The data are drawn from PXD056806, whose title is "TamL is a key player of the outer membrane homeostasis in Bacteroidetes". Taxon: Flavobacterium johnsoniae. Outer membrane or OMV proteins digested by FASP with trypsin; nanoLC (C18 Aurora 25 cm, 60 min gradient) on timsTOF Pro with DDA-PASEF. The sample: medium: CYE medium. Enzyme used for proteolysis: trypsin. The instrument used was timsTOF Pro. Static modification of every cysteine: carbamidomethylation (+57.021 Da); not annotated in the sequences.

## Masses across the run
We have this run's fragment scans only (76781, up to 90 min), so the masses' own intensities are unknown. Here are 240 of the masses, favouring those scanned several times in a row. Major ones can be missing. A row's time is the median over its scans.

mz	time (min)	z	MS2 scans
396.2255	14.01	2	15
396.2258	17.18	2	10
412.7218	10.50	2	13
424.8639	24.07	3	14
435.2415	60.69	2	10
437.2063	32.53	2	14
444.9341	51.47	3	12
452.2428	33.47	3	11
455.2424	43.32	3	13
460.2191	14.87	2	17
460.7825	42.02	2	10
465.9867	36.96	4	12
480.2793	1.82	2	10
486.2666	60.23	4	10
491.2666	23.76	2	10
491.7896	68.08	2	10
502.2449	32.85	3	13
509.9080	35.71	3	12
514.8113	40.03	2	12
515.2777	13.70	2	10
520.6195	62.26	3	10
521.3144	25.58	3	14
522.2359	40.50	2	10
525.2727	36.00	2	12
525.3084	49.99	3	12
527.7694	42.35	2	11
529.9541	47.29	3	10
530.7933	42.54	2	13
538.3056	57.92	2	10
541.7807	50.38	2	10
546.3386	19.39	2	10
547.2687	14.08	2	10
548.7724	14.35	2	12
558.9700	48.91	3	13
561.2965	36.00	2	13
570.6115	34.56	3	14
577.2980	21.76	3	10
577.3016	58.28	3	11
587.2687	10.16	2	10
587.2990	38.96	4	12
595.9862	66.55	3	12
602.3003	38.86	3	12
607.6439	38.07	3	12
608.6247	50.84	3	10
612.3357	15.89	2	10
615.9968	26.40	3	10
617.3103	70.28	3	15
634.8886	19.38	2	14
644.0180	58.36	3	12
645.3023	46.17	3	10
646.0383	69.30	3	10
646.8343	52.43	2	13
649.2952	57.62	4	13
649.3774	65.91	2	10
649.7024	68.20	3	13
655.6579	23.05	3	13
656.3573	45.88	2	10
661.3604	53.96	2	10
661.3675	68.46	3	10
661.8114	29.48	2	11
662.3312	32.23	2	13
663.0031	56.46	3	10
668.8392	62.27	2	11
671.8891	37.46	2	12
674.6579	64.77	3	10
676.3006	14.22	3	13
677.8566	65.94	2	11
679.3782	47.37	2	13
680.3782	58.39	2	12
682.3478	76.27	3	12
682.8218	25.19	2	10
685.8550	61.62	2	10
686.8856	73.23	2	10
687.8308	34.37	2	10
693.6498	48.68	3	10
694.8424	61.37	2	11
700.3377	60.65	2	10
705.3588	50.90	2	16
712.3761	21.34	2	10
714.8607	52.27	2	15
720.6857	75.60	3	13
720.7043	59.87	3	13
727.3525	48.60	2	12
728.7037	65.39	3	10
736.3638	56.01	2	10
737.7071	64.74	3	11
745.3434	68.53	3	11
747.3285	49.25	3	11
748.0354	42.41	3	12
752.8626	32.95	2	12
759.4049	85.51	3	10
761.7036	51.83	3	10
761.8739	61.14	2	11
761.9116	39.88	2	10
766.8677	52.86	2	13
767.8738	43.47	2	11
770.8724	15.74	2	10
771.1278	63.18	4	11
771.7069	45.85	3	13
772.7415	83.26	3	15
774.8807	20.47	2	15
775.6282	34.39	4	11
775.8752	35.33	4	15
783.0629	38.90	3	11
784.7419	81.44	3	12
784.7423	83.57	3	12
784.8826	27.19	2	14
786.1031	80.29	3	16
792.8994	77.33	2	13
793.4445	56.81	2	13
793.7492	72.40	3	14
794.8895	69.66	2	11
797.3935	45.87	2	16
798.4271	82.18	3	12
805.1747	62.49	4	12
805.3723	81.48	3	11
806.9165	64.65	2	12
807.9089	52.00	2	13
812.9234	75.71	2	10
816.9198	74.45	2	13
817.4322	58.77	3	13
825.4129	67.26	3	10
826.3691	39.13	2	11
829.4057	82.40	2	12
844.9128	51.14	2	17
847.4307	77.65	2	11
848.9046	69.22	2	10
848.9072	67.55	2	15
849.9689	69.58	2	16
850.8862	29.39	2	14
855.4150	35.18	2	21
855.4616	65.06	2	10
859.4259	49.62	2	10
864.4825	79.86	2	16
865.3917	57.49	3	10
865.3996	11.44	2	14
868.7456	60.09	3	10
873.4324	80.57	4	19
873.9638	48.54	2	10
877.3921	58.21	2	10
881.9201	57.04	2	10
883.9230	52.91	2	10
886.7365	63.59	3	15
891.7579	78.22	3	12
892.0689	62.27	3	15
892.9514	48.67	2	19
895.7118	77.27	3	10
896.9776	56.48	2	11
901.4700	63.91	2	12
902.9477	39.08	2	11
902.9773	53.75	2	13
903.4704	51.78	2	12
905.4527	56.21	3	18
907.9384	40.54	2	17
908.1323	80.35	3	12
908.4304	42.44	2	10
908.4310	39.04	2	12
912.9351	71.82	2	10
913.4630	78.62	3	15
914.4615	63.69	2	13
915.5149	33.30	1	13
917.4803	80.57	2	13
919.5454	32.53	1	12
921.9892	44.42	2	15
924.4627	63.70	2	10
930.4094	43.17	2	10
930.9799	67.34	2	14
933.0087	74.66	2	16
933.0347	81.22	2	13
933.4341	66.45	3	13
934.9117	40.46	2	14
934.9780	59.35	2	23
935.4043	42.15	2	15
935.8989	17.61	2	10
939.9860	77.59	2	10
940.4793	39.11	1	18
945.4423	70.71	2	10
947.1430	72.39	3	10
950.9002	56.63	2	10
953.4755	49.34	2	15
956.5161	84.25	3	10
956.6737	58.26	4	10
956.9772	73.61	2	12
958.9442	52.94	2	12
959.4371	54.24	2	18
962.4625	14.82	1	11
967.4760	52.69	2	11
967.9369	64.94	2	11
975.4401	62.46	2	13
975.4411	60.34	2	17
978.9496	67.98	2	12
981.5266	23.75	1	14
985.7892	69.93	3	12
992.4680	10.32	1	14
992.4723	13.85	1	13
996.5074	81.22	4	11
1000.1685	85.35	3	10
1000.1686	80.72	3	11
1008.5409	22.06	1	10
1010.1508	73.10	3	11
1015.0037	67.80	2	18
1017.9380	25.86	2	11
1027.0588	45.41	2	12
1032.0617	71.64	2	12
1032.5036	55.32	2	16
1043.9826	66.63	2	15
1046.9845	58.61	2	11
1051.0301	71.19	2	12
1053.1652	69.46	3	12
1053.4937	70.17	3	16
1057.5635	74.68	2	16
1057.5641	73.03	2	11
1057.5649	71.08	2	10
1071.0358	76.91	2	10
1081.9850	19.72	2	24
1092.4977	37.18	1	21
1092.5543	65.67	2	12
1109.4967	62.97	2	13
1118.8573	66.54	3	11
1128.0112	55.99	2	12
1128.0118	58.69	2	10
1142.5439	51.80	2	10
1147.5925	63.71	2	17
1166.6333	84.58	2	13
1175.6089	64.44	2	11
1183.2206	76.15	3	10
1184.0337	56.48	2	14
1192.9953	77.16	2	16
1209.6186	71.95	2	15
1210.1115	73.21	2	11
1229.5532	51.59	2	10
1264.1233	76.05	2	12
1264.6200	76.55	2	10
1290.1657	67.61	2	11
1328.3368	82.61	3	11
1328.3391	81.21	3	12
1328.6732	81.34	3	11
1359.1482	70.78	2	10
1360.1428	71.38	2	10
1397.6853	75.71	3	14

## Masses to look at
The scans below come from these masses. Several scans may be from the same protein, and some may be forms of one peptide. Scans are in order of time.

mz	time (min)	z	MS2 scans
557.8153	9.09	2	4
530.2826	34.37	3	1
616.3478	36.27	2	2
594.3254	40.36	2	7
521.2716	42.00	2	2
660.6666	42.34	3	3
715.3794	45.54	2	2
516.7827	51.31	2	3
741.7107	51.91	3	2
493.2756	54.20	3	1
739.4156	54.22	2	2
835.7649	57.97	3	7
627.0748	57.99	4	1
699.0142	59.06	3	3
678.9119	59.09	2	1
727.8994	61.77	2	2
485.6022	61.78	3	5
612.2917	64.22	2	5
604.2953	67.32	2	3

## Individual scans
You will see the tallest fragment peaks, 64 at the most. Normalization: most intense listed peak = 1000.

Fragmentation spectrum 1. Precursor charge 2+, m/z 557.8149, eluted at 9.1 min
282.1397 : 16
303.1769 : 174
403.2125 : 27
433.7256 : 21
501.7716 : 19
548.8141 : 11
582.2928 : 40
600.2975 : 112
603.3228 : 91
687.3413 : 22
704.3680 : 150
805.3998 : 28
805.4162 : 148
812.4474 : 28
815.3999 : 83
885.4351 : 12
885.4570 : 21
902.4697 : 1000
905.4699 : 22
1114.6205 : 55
Candidate peptides: {"LVPTTGKDQR": "99%"}
From: Outer membrane lipoprotein-sorting protein (SAMN05444388_106153, A0A1M5Q2X5)
Identified fragments: 303.1769 y2; 603.3228 y5; 704.3680 y6; 805.4162 y7; 403.2125 y7++; 902.4697 y8; 812.4474 b8; 687.3413 y6-NH3; 885.4351 y8-NH3; 548.8141 precursor-H2O++; 1114.6205 precursor; 600.2975 int. PTTGKD

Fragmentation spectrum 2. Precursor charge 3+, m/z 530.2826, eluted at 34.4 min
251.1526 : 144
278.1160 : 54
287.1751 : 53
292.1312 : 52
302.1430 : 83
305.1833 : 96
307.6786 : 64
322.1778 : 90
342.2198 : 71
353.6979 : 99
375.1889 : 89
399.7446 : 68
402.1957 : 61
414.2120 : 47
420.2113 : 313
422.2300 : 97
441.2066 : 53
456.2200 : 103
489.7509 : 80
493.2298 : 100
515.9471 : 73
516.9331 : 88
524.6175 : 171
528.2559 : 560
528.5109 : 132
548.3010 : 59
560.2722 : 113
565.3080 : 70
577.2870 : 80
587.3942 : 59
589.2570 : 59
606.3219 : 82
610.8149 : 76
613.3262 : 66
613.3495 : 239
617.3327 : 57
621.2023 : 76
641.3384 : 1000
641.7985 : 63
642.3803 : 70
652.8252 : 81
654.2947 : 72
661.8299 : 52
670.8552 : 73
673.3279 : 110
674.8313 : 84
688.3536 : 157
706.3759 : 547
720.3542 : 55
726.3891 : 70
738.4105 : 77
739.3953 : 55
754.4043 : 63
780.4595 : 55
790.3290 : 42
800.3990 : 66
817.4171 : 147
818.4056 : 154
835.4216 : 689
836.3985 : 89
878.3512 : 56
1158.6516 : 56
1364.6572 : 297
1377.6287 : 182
Candidate peptides: {"HIYNLIETGKN(deam)GTK": "98%"}
From: Outer membrane lipoprotein-sorting protein (SAMN05444388_106153, A0A1M5Q2X5)
Identified fragments: 305.1833 y3; 420.2113 y4; 548.3010 y5; 706.3759 y7; 835.4216 y8; 726.3891 y13++; 251.1526 b2; 414.2120 b3; 528.2559 b4; 641.3384 b5; 287.1751 y3-H2O; 402.1957 y4-H2O; 688.3536 y7-H2O; 817.4171 y8-H2O; 613.3495 a5; 278.1160 int. YN

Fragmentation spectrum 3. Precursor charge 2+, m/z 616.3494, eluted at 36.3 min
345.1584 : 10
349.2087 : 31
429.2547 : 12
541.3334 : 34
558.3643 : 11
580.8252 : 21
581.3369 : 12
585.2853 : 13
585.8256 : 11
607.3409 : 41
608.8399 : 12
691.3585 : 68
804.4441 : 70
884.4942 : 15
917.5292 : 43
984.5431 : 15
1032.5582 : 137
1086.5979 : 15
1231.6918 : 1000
Candidate peptides: {"AKDLLNEVTTK": "99%"}
From: Outer membrane lipoprotein-sorting protein (SAMN05444388_106153, A0A1M5Q2X5)
Identified fragments: 349.2087 y3; 691.3585 y6; 804.4441 y7; 917.5292 y8; 1032.5582 y9; 580.8252 y10++; 541.3334 b5; 984.5431 b9; 607.3409 precursor-H2O++; 1231.6918 precursor

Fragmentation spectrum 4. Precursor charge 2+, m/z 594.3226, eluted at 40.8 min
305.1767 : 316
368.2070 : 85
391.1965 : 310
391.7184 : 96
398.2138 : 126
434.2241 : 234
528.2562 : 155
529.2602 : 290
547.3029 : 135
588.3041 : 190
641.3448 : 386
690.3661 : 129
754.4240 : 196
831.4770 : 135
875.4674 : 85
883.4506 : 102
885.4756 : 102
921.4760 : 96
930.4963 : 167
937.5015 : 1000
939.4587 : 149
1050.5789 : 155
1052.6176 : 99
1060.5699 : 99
Compared with scan 2, the neutral mass is about 401.20 Da lighter. Shared peaks include that scan's b4 and b5. Shifted by that mass: scan 2's y7 to 305.1767 (y3 here), y8 to 434.2241 (y4 here).
Candidate peptides: {"HIYNLIETGK": "99%"}
From: Outer membrane lipoprotein-sorting protein (SAMN05444388_106153, A0A1M5Q2X5)
Identified fragments: 305.1767 y3; 434.2241 y4; 547.3029 y5; 937.5015 y8; 1050.5789 y9; 528.2562 b4; 641.3448 b5; 754.4240 b6; 883.4506 b7; 391.1965 int. IYN

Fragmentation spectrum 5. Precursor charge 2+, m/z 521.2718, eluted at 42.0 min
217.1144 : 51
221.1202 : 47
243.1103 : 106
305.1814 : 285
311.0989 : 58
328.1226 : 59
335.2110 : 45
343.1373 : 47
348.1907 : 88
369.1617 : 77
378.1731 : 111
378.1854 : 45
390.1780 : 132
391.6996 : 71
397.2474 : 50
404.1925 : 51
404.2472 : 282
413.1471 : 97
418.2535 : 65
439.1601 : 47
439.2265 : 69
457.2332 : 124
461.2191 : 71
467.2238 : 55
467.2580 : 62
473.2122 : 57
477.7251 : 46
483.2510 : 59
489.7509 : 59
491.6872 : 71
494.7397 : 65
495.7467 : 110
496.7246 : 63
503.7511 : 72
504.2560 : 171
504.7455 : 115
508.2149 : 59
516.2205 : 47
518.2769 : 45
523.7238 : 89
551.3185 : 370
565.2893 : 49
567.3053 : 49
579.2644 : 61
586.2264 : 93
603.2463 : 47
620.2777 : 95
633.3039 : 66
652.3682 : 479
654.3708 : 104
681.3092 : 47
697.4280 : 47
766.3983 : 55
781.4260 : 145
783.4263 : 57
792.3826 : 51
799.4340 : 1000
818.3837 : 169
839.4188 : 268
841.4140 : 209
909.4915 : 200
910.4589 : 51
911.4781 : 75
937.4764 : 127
Candidate peptides: {"NQFTFVASK": "99%"}
From: Outer membrane lipoprotein-sorting protein (SAMN05444388_106153, A0A1M5Q2X5)
Identified fragments: 305.1814 y3; 404.2472 y4; 551.3185 y5; 652.3682 y6; 799.4340 y7; 243.1103 b2; 390.1780 b3; 217.1144 y2-NH3; 781.4260 y7-H2O; 909.4915 y8-H2O; 910.4589 y8-NH3; 473.2122 b4-H2O; 620.2777 b5-H2O; 348.1907 int. TFV

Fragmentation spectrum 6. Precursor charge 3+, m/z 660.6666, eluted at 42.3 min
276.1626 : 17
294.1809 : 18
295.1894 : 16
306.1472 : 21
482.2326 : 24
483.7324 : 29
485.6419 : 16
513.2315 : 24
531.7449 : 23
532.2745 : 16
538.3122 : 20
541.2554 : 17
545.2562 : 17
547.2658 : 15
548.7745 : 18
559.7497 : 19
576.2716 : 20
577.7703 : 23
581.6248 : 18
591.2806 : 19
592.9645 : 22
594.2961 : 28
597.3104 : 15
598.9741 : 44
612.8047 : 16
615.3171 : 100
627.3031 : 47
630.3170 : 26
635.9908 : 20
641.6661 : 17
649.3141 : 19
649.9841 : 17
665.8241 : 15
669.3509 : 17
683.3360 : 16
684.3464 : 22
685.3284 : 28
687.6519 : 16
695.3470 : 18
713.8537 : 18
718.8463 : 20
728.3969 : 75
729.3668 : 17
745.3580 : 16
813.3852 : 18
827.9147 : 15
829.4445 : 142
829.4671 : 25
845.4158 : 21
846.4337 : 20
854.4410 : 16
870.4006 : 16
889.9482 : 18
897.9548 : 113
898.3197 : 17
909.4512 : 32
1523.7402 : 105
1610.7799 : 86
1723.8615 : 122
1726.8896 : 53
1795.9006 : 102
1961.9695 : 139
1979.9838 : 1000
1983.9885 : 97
Candidate peptides: {"GQAISHKEDNATLSAYFK": "99%"}
From: Uncharacterized protein (Fjoh_2533, A5FGV6)
Identified fragments: 294.1809 y2; 615.3171 y5; 728.3969 y6; 829.4445 y7; 1610.7799 y14; 1723.8615 y15; 897.9548 y16++; 598.9741 y16+++; 594.2961 b6; 483.7324 b9++; 576.2716 b11++; 683.3360 b13++; 1523.7402 b15; 685.3284 y12-NH3++; 531.7449 b10-H2O++; 1979.9838 precursor; 482.2326 int. SHKE

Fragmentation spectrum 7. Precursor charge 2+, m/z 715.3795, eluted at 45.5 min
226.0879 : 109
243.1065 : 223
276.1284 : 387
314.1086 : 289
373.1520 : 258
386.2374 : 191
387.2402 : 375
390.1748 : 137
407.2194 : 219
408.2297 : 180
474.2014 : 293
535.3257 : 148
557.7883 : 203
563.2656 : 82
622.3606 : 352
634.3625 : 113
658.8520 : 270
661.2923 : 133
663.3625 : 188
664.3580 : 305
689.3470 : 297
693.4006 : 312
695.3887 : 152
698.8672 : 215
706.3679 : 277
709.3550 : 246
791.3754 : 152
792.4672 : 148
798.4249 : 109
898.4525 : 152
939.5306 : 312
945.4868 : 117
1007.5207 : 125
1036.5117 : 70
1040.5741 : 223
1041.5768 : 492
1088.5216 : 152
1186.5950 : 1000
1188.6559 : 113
Compared with scan 5, the neutral mass is about 388.22 Da heavier. Recurring here: scan 5's b2 and b3. Moved by the same mass: scan 5's y3 to 693.4006 (y6 here), y4 to 792.4672 (y7 here), y5 to 939.5306 (y8 here), y6 to 1040.5741 (y9 here).
Candidate peptides: {"NQFTFVASKYPK": "99%"}
From: Outer membrane lipoprotein-sorting protein (SAMN05444388_106153, A0A1M5Q2X5)
Identified fragments: 535.3257 y4; 622.3606 y5; 693.4006 y6; 792.4672 y7; 939.5306 y8; 1040.5741 y9; 243.1065 b2; 390.1748 b3; 1186.5950 b10; 373.1520 b3-NH3; 474.2014 b4-NH3; 791.3754 b7-NH3; 706.3679 precursor-H2O++

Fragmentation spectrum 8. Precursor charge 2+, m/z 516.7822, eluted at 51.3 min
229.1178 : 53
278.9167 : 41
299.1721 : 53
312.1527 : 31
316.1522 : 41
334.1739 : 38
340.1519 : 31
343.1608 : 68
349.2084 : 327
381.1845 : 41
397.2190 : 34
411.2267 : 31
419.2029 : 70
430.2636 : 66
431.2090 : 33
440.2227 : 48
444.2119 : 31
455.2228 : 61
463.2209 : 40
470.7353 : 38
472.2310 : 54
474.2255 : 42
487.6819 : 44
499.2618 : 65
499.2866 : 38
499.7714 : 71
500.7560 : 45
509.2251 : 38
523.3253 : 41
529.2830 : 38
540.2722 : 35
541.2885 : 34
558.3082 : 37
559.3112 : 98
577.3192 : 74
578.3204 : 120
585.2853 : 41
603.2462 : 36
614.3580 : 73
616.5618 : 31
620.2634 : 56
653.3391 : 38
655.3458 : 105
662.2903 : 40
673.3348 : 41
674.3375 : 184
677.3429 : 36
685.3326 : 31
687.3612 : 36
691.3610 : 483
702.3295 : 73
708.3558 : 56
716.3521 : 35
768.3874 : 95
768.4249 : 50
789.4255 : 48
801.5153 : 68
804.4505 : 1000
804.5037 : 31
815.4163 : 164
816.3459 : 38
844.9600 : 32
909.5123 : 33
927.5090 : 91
Against scan 3, the neutral mass is about 199.13 Da lighter. The peaks in common include scan 3's y3, y6 and y7.
Candidate peptides: {"DLLNEVTTK": "99%"}
From: Outer membrane lipoprotein-sorting protein (SAMN05444388_106153, A0A1M5Q2X5)
Identified fragments: 349.2084 y3; 577.3192 y5; 691.3610 y6; 804.4505 y7; 229.1178 b2; 585.2853 b5; 430.2636 y4-H2O; 559.3112 y5-H2O; 674.3375 y6-NH3; 343.1608 int. NEV; 444.2119 int. NEVT

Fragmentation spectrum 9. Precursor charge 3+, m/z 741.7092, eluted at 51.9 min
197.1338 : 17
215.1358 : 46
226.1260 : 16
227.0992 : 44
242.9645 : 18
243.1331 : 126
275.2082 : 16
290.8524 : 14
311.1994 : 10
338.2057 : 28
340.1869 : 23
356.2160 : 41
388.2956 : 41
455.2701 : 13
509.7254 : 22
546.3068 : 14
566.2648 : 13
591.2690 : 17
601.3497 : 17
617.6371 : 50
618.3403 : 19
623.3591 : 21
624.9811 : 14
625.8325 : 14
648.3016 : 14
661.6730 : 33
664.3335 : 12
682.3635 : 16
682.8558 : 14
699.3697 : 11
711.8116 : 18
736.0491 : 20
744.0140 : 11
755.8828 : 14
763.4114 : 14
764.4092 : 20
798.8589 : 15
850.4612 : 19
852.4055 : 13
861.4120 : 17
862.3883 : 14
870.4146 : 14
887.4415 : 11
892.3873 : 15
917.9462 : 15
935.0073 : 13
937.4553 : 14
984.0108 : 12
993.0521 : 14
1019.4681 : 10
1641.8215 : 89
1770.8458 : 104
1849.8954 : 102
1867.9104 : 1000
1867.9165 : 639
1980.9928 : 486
Candidate peptides: {"EILPEYDEERVYPSDIKK": "90%"}
From: Uncharacterized protein (Fjoh_2533, A5FGV6)
Identified fragments: 275.2082 y2; 388.2956 y3; 850.4612 y7; 682.3635 y11++; 1641.8215 y13; 1770.8458 y14; 1867.9104 y15; 1980.9928 y16; 243.1331 b2; 356.2160 b3; 1849.8954 y15-H2O; 338.2057 b3-H2O; 852.4055 b14-NH3++; 215.1358 a2; 736.0491 precursor-NH3+++; 340.1869 int. LPE

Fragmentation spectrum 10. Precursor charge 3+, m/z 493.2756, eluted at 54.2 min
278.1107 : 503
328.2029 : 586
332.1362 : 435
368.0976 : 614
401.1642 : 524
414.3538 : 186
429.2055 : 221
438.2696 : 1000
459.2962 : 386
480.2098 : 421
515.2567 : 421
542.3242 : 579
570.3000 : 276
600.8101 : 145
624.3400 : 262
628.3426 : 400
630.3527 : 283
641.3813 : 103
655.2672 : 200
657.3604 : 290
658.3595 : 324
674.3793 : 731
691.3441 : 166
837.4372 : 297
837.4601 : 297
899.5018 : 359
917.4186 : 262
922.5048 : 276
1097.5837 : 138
Candidate peptides: {"KVLNWYNTLQAK": "90%"}
From: Uncharacterized protein (Fjoh_2533, A5FGV6)
Identified fragments: 459.2962 y4; 674.3793 y6; 837.4372 y7; 641.3813 b5; 542.3242 y5-H2O; 657.3604 y6-NH3; 438.2696 b4-NH3; 624.3400 b5-NH3

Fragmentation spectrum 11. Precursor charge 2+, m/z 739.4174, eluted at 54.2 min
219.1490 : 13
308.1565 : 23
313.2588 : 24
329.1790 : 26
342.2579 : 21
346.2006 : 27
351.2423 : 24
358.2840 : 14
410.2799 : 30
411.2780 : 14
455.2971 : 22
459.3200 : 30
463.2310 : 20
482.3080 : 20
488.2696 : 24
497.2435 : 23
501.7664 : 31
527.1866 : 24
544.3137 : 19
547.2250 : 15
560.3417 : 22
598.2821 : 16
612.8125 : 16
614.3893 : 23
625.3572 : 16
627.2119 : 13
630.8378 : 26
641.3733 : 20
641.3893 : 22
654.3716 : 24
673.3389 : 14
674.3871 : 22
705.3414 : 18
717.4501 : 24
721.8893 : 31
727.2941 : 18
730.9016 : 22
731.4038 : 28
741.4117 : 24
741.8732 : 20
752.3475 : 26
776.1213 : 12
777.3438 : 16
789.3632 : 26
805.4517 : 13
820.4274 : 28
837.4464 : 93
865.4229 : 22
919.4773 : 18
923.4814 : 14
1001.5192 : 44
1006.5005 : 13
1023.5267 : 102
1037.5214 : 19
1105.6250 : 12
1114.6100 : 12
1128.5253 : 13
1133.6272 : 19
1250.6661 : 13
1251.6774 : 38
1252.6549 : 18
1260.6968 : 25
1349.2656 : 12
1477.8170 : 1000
The same neutral mass as scan 10, at another charge and at about the same time. Recurring here: that scan's b5, y6 and y7.
Candidate peptides: {"KVLNWYNTLQAK": "99%"}
From: Uncharacterized protein (Fjoh_2533, A5FGV6)
Identified fragments: 560.3417 y5; 674.3871 y6; 837.4464 y7; 1023.5267 y8; 1250.6661 y10; 455.2971 b4; 641.3733 b5; 1260.6968 b10; 630.8378 b10++; 329.1790 y3-NH3; 820.4274 y7-NH3; 1006.5005 y8-NH3; 1001.5192 b8-H2O; 1114.6100 b9-H2O; 313.2588 a3; 730.9016 precursor-NH3++; 1477.8170 precursor; 731.4038 precursor-NH3++ isotope

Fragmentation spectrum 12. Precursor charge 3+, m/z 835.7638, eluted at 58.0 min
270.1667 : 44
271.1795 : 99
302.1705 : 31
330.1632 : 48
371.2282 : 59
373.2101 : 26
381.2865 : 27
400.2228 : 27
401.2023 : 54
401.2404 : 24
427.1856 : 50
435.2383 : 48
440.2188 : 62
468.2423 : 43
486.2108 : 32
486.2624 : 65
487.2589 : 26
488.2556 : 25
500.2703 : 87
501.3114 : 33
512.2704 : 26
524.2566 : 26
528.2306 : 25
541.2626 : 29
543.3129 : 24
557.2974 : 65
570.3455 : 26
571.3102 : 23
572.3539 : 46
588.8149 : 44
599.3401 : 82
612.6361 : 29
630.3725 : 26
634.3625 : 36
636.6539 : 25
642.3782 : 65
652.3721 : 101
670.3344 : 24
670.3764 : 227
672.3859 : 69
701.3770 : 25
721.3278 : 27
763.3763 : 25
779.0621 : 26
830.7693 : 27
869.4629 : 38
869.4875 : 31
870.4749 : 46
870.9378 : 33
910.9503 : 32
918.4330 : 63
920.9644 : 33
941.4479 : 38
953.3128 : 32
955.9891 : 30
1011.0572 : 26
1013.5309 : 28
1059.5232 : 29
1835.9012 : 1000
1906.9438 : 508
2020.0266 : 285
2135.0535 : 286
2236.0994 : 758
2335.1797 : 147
Candidate peptides: {"GLVTDLAPAAAETPEEAPAAEEKPK": "90%"}
From: Uncharacterized protein (Fjoh_2533, A5FGV6)
Identified fragments: 501.3114 y4; 701.3770 y6; 869.4629 y8; 435.2383 y8++; 763.3763 y14++; 1835.9012 y18; 1906.9438 y19; 2020.0266 y20; 2135.0535 y21; 2236.0994 y22; 2335.1797 y23; 779.0621 y23+++; 371.2282 b4; 486.2624 b5; 599.3401 b6; 670.3764 b7; 1059.5232 y21-NH3++; 468.2423 b5-H2O; 652.3721 b7-H2O; 642.3782 a7; 330.1632 int. TDL; 401.2023 int. TDLA; 427.1856 int. PEEA; 541.2626 int. PAAAET

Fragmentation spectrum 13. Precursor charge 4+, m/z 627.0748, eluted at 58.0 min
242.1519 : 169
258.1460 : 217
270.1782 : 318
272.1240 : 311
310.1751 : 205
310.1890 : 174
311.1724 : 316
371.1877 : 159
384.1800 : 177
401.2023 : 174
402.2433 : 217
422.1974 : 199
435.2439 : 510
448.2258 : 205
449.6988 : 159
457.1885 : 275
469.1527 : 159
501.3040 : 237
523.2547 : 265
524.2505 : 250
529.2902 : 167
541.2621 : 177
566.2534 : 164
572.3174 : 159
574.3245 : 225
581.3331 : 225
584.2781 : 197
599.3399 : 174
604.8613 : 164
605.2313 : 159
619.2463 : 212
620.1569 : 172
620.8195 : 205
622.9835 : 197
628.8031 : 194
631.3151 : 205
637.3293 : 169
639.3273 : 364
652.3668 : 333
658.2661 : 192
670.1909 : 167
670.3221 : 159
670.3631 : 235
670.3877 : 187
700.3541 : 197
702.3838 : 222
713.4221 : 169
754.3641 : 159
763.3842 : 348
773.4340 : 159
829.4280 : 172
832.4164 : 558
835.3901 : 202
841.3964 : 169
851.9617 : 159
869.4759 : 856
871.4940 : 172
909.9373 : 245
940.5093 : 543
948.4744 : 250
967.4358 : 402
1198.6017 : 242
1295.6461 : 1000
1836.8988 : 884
Same neutral mass as scan 12, at another charge and at about the same time. Recurring here: that scan's b6, b7, y4, y8, y8++ and y14++.
Candidate peptides: {"GLVTDLAPAAAETPEEAPAAEEKPK": "90%"}
From: Uncharacterized protein (Fjoh_2533, A5FGV6)
Identified fragments: 501.3040 y4; 258.1460 y7+++; 869.4759 y8; 435.2439 y8++; 940.5093 y9; 1198.6017 y11; 1295.6461 y12; 763.3842 y14++; 270.1782 b3; 599.3399 b6; 670.3877 b7; 242.1519 y4-H2O++; 639.3273 y12-H2O++; 754.3641 y14-H2O++; 909.9373 y18-NH3++; 581.3331 b6-H2O; 652.3668 b7-H2O; 272.1240 int. AAE; 311.1724 int. APAA; 401.2023 int. TDLA; 541.2621 int. PAAAET

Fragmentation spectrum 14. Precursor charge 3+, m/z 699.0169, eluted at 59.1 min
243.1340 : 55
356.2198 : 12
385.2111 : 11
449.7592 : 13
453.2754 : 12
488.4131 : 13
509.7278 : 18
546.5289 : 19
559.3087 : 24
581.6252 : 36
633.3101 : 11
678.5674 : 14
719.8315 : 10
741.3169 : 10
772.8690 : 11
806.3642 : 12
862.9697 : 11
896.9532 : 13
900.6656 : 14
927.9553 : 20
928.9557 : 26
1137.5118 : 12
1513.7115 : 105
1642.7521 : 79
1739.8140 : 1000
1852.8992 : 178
Relative to scan 9, the neutral mass is about 128.08 Da lighter. Recurring here: scan 9's b2 and b3. Moved by the same mass: scan 9's y13 to 1513.7115 (y12 here), y14 to 1642.7521 (y13 here), y15 to 1739.8140 (y14 here), y16 to 1852.8992 (y15 here).
Candidate peptides: {"EILPEYDEERVYPSDIK": "90%"}
From: Uncharacterized protein (Fjoh_2533, A5FGV6)
Identified fragments: 559.3087 y5; 1513.7115 y12; 1642.7521 y13; 1739.8140 y14; 1852.8992 y15; 243.1340 b2; 356.2198 b3; 453.2754 b4

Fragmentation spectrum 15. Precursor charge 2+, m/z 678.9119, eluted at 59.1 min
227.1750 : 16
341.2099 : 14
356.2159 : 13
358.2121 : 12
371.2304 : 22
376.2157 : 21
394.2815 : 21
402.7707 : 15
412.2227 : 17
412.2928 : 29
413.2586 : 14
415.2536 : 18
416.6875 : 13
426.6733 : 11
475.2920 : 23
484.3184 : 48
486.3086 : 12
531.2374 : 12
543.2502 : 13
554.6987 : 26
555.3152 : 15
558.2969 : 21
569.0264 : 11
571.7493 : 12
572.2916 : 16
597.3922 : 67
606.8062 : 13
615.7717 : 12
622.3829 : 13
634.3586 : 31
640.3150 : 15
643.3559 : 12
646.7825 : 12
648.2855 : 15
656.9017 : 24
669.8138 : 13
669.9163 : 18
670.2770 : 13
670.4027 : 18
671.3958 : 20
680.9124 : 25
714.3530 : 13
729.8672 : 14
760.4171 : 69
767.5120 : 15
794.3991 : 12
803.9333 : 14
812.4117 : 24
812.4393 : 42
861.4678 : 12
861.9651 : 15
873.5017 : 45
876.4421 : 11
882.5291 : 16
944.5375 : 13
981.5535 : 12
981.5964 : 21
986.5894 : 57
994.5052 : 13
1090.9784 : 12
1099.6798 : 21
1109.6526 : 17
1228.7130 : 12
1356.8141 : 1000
Candidate peptides: {"KEILLGIDVQTK": "99%"}
From: Outer membrane lipoprotein-sorting protein (SAMN05444388_106153, A0A1M5Q2X5)
Identified fragments: 376.2157 y3; 475.2920 y4; 760.4171 y7; 873.5017 y8; 986.5894 y9; 1099.6798 y10; 1228.7130 y11; 371.2304 b3; 484.3184 b4; 597.3922 b5; 767.5120 b7; 882.5291 b8; 981.5964 b9; 1109.6526 b10; 358.2121 y3-H2O; 669.9163 precursor-H2O++; 670.4027 precursor-NH3++; 1356.8141 precursor; 356.2159 int. EIL

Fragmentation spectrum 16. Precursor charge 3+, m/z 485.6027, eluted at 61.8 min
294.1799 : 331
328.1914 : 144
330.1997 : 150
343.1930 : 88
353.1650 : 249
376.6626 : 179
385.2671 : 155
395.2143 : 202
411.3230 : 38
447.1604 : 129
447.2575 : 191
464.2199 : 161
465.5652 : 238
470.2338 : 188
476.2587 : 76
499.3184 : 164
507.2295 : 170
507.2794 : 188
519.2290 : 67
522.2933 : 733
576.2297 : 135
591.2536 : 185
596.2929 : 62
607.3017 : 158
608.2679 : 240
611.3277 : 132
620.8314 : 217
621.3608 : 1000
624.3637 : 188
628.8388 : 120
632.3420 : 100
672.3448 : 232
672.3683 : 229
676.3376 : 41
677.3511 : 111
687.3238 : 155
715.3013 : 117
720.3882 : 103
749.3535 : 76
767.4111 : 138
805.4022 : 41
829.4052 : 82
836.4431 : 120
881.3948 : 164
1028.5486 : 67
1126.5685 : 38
Candidate peptides: {"IKSYDNIVIDFK": "90%"}
From: Outer membrane lipoprotein-sorting protein (SAMN05444388_106153, A0A1M5Q2X5)
Identified fragments: 294.1799 y2; 522.2933 y4; 621.3608 y5; 1126.5685 y9; 607.3017 b5

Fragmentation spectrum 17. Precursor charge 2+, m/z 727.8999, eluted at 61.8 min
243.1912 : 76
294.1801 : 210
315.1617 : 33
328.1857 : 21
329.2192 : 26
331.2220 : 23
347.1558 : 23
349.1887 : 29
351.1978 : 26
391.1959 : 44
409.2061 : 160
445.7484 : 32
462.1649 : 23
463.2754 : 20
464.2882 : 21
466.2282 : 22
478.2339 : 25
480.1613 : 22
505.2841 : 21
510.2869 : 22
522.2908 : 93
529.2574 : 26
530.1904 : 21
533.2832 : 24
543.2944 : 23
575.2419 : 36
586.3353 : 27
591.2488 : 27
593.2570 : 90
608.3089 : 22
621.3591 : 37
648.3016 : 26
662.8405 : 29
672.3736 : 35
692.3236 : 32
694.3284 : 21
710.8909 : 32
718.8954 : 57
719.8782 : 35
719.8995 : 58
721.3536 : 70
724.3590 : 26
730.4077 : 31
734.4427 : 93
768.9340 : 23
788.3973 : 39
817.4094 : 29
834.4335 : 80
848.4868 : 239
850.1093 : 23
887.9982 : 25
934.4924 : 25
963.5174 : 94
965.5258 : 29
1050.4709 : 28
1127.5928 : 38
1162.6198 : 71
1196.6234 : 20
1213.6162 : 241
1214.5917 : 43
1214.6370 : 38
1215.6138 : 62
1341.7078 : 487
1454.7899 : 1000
The same neutral mass as scan 16, at another charge and at about the same time. Shared peaks include that scan's y2, y4 and y5.
Candidate peptides: {"IKSYDNIVIDFK": "99%"}
From: Outer membrane lipoprotein-sorting protein (SAMN05444388_106153, A0A1M5Q2X5)
Identified fragments: 294.1801 y2; 409.2061 y3; 522.2908 y4; 621.3591 y5; 734.4427 y6; 848.4868 y7; 963.5174 y8; 1213.6162 y10; 1341.7078 y11; 329.2192 b3; 721.3536 b6; 834.4335 b7; 391.1959 y3-H2O; 662.8405 y11-NH3++; 817.4094 b7-NH3; 718.8954 precursor-H2O++; 1454.7899 precursor; 328.1857 int. VID

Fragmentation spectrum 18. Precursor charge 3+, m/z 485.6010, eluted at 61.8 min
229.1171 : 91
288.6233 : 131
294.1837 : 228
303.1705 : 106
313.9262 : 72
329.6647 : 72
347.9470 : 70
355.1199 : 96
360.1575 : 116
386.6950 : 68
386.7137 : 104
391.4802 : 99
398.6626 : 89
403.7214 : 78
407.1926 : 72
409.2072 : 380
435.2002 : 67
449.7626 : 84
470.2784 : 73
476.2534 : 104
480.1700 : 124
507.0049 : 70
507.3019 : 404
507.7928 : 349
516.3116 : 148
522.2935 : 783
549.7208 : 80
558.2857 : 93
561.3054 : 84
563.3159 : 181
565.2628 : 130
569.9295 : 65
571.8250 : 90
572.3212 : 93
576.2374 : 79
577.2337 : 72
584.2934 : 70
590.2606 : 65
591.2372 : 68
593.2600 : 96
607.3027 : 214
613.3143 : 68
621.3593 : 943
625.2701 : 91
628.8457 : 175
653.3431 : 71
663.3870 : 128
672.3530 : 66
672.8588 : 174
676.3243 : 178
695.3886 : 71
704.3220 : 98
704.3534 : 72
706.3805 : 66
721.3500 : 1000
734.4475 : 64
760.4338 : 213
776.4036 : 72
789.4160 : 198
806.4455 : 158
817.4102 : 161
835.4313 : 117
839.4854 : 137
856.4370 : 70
Same neutral mass as scan 17, in a different charge state and at about the same time. Shared peaks include scan 17's b6, y2, y3, y4, y5 and y6.
Candidate peptides: {"IKSYDNIVIDFK": "99%"}
From: Outer membrane lipoprotein-sorting protein (SAMN05444388_106153, A0A1M5Q2X5)
Identified fragments: 294.1837 y2; 409.2072 y3; 522.2935 y4; 621.3593 y5; 734.4475 y6; 607.3027 b5; 721.3500 b6; 704.3220 b6-NH3; 817.4102 b7-NH3; 480.1700 int. SYDN

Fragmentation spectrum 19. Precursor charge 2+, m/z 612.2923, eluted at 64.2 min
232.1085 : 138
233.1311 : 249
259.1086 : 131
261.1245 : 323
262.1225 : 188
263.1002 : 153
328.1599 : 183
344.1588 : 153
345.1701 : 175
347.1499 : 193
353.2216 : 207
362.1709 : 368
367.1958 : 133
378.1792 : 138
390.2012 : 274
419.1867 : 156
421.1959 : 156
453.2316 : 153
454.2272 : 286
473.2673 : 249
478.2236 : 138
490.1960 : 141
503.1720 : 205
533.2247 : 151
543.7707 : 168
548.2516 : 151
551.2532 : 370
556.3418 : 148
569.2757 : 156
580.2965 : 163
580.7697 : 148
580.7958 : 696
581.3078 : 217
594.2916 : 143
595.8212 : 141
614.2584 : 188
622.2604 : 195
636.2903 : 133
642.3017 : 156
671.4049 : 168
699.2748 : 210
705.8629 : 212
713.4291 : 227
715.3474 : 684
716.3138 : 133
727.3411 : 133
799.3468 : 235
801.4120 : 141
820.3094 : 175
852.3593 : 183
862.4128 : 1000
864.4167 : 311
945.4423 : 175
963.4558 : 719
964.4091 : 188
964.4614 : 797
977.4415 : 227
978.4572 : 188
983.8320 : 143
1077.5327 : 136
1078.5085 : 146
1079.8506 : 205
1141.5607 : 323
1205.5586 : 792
Candidate peptides: {"M(ox)LTFFNSGYK": "99%"}
From: Outer membrane lipoprotein-sorting protein (SAMN05444388_106153, A0A1M5Q2X5)
Identified fragments: 367.1958 y3; 454.2272 y4; 715.3474 y6; 862.4128 y7; 963.4558 y8; 261.1245 b2; 362.1709 b3; 551.2532 y5-NH3; 945.4423 y8-H2O; 344.1588 b3-H2O; 233.1311 a2; 964.4614 y8 isotope

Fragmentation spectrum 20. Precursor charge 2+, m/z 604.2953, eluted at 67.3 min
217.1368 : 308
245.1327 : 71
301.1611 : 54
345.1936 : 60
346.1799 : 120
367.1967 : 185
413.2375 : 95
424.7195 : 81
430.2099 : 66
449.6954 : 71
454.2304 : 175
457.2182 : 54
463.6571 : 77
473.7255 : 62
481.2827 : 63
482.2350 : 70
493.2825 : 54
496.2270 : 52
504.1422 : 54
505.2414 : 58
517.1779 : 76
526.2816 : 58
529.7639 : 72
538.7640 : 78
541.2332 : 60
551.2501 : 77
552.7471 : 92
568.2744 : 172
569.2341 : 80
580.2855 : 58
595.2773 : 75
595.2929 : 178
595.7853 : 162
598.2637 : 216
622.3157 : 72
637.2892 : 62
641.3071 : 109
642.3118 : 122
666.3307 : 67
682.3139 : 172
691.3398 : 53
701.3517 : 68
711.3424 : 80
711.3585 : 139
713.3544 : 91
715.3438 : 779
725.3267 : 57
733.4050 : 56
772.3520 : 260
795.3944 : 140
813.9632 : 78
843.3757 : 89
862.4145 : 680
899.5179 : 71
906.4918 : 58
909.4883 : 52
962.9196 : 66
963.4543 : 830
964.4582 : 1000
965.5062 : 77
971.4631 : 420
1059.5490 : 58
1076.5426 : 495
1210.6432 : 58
Against scan 19, the neutral mass is about 15.99 Da lighter. Recurring here: scan 19's y3, y4, y6, y7 and y8. Shifted by that mass: scan 19's b2 to 245.1327, b3 to 346.1799.
Candidate peptides: {"MLTFFNSGYK": "99%"}
From: Outer membrane lipoprotein-sorting protein (SAMN05444388_106153, A0A1M5Q2X5)
Identified fragments: 367.1967 y3; 454.2304 y4; 568.2744 y5; 715.3438 y6; 862.4145 y7; 963.4543 y8; 482.2350 y8++; 1076.5426 y9; 245.1327 b2; 346.1799 b3; 551.2501 y5-NH3; 473.7255 y8-NH3++; 529.7639 y9-H2O++; 622.3157 b5-H2O; 217.1368 a2; 595.2929 precursor-H2O++; 595.7853 precursor-NH3++; 964.4582 y8 isotope
Likely co-fragmented peptide: KWDPNMAPYIYMER (3+), giving 430.2099 b3; 598.2637 y4; 641.3071 b5; 971.4631 y7

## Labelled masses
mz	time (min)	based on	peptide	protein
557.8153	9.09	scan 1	LVPTTGKDQR	Outer membrane lipoprotein-sorting protein (A0A1M5Q2X5)
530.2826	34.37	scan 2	HIYNLIETGKN(deam)GTK	Outer membrane lipoprotein-sorting protein (A0A1M5Q2X5)
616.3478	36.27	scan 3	AKDLLNEVTTK	Outer membrane lipoprotein-sorting protein (A0A1M5Q2X5)
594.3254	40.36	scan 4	HIYNLIETGK	Outer membrane lipoprotein-sorting protein (A0A1M5Q2X5)
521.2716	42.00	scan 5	NQFTFVASK	Outer membrane lipoprotein-sorting protein (A0A1M5Q2X5)
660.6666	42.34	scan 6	GQAISHKEDNATLSAYFK	Uncharacterized protein (A5FGV6)
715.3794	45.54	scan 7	NQFTFVASKYPK	Outer membrane lipoprotein-sorting protein (A0A1M5Q2X5)
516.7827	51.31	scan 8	DLLNEVTTK	Outer membrane lipoprotein-sorting protein (A0A1M5Q2X5)
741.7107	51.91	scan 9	EILPEYDEERVYPSDIKK	Uncharacterized protein (A5FGV6)
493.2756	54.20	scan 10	KVLNWYNTLQAK	Uncharacterized protein (A5FGV6)
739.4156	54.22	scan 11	KVLNWYNTLQAK	Uncharacterized protein (A5FGV6)
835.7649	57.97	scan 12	GLVTDLAPAAAETPEEAPAAEEKPK	Uncharacterized protein (A5FGV6)
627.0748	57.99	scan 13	GLVTDLAPAAAETPEEAPAAEEKPK	Uncharacterized protein (A5FGV6)
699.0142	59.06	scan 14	EILPEYDEERVYPSDIK	Uncharacterized protein (A5FGV6)
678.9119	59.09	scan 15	KEILLGIDVQTK	Outer membrane lipoprotein-sorting protein (A0A1M5Q2X5)
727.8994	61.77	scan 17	IKSYDNIVIDFK	Outer membrane lipoprotein-sorting protein (A0A1M5Q2X5)
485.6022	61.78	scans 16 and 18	IKSYDNIVIDFK	Outer membrane lipoprotein-sorting protein (A0A1M5Q2X5)
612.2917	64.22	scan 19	M(ox)LTFFNSGYK	Outer membrane lipoprotein-sorting protein (A0A1M5Q2X5)
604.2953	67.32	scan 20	MLTFFNSGYK	Outer membrane lipoprotein-sorting protein (A0A1M5Q2X5)

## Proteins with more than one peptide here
- Scans 1, 2, 3, 4, 5, 7, 8, 15, 16, 17, 18, 19 and 20: 10 peptides of Outer membrane lipoprotein-sorting protein (SAMN05444388_106153, A0A1M5Q2X5). These scans cover residues 41-63, 132-141, 160-195 and 212-223 of its 230 residues.
- Scans 6, 9, 10, 11, 12, 13 and 14: 5 peptides of Uncharacterized protein (Fjoh_2533, A5FGV6). These scans cover residues 76-147 of its 161 residues.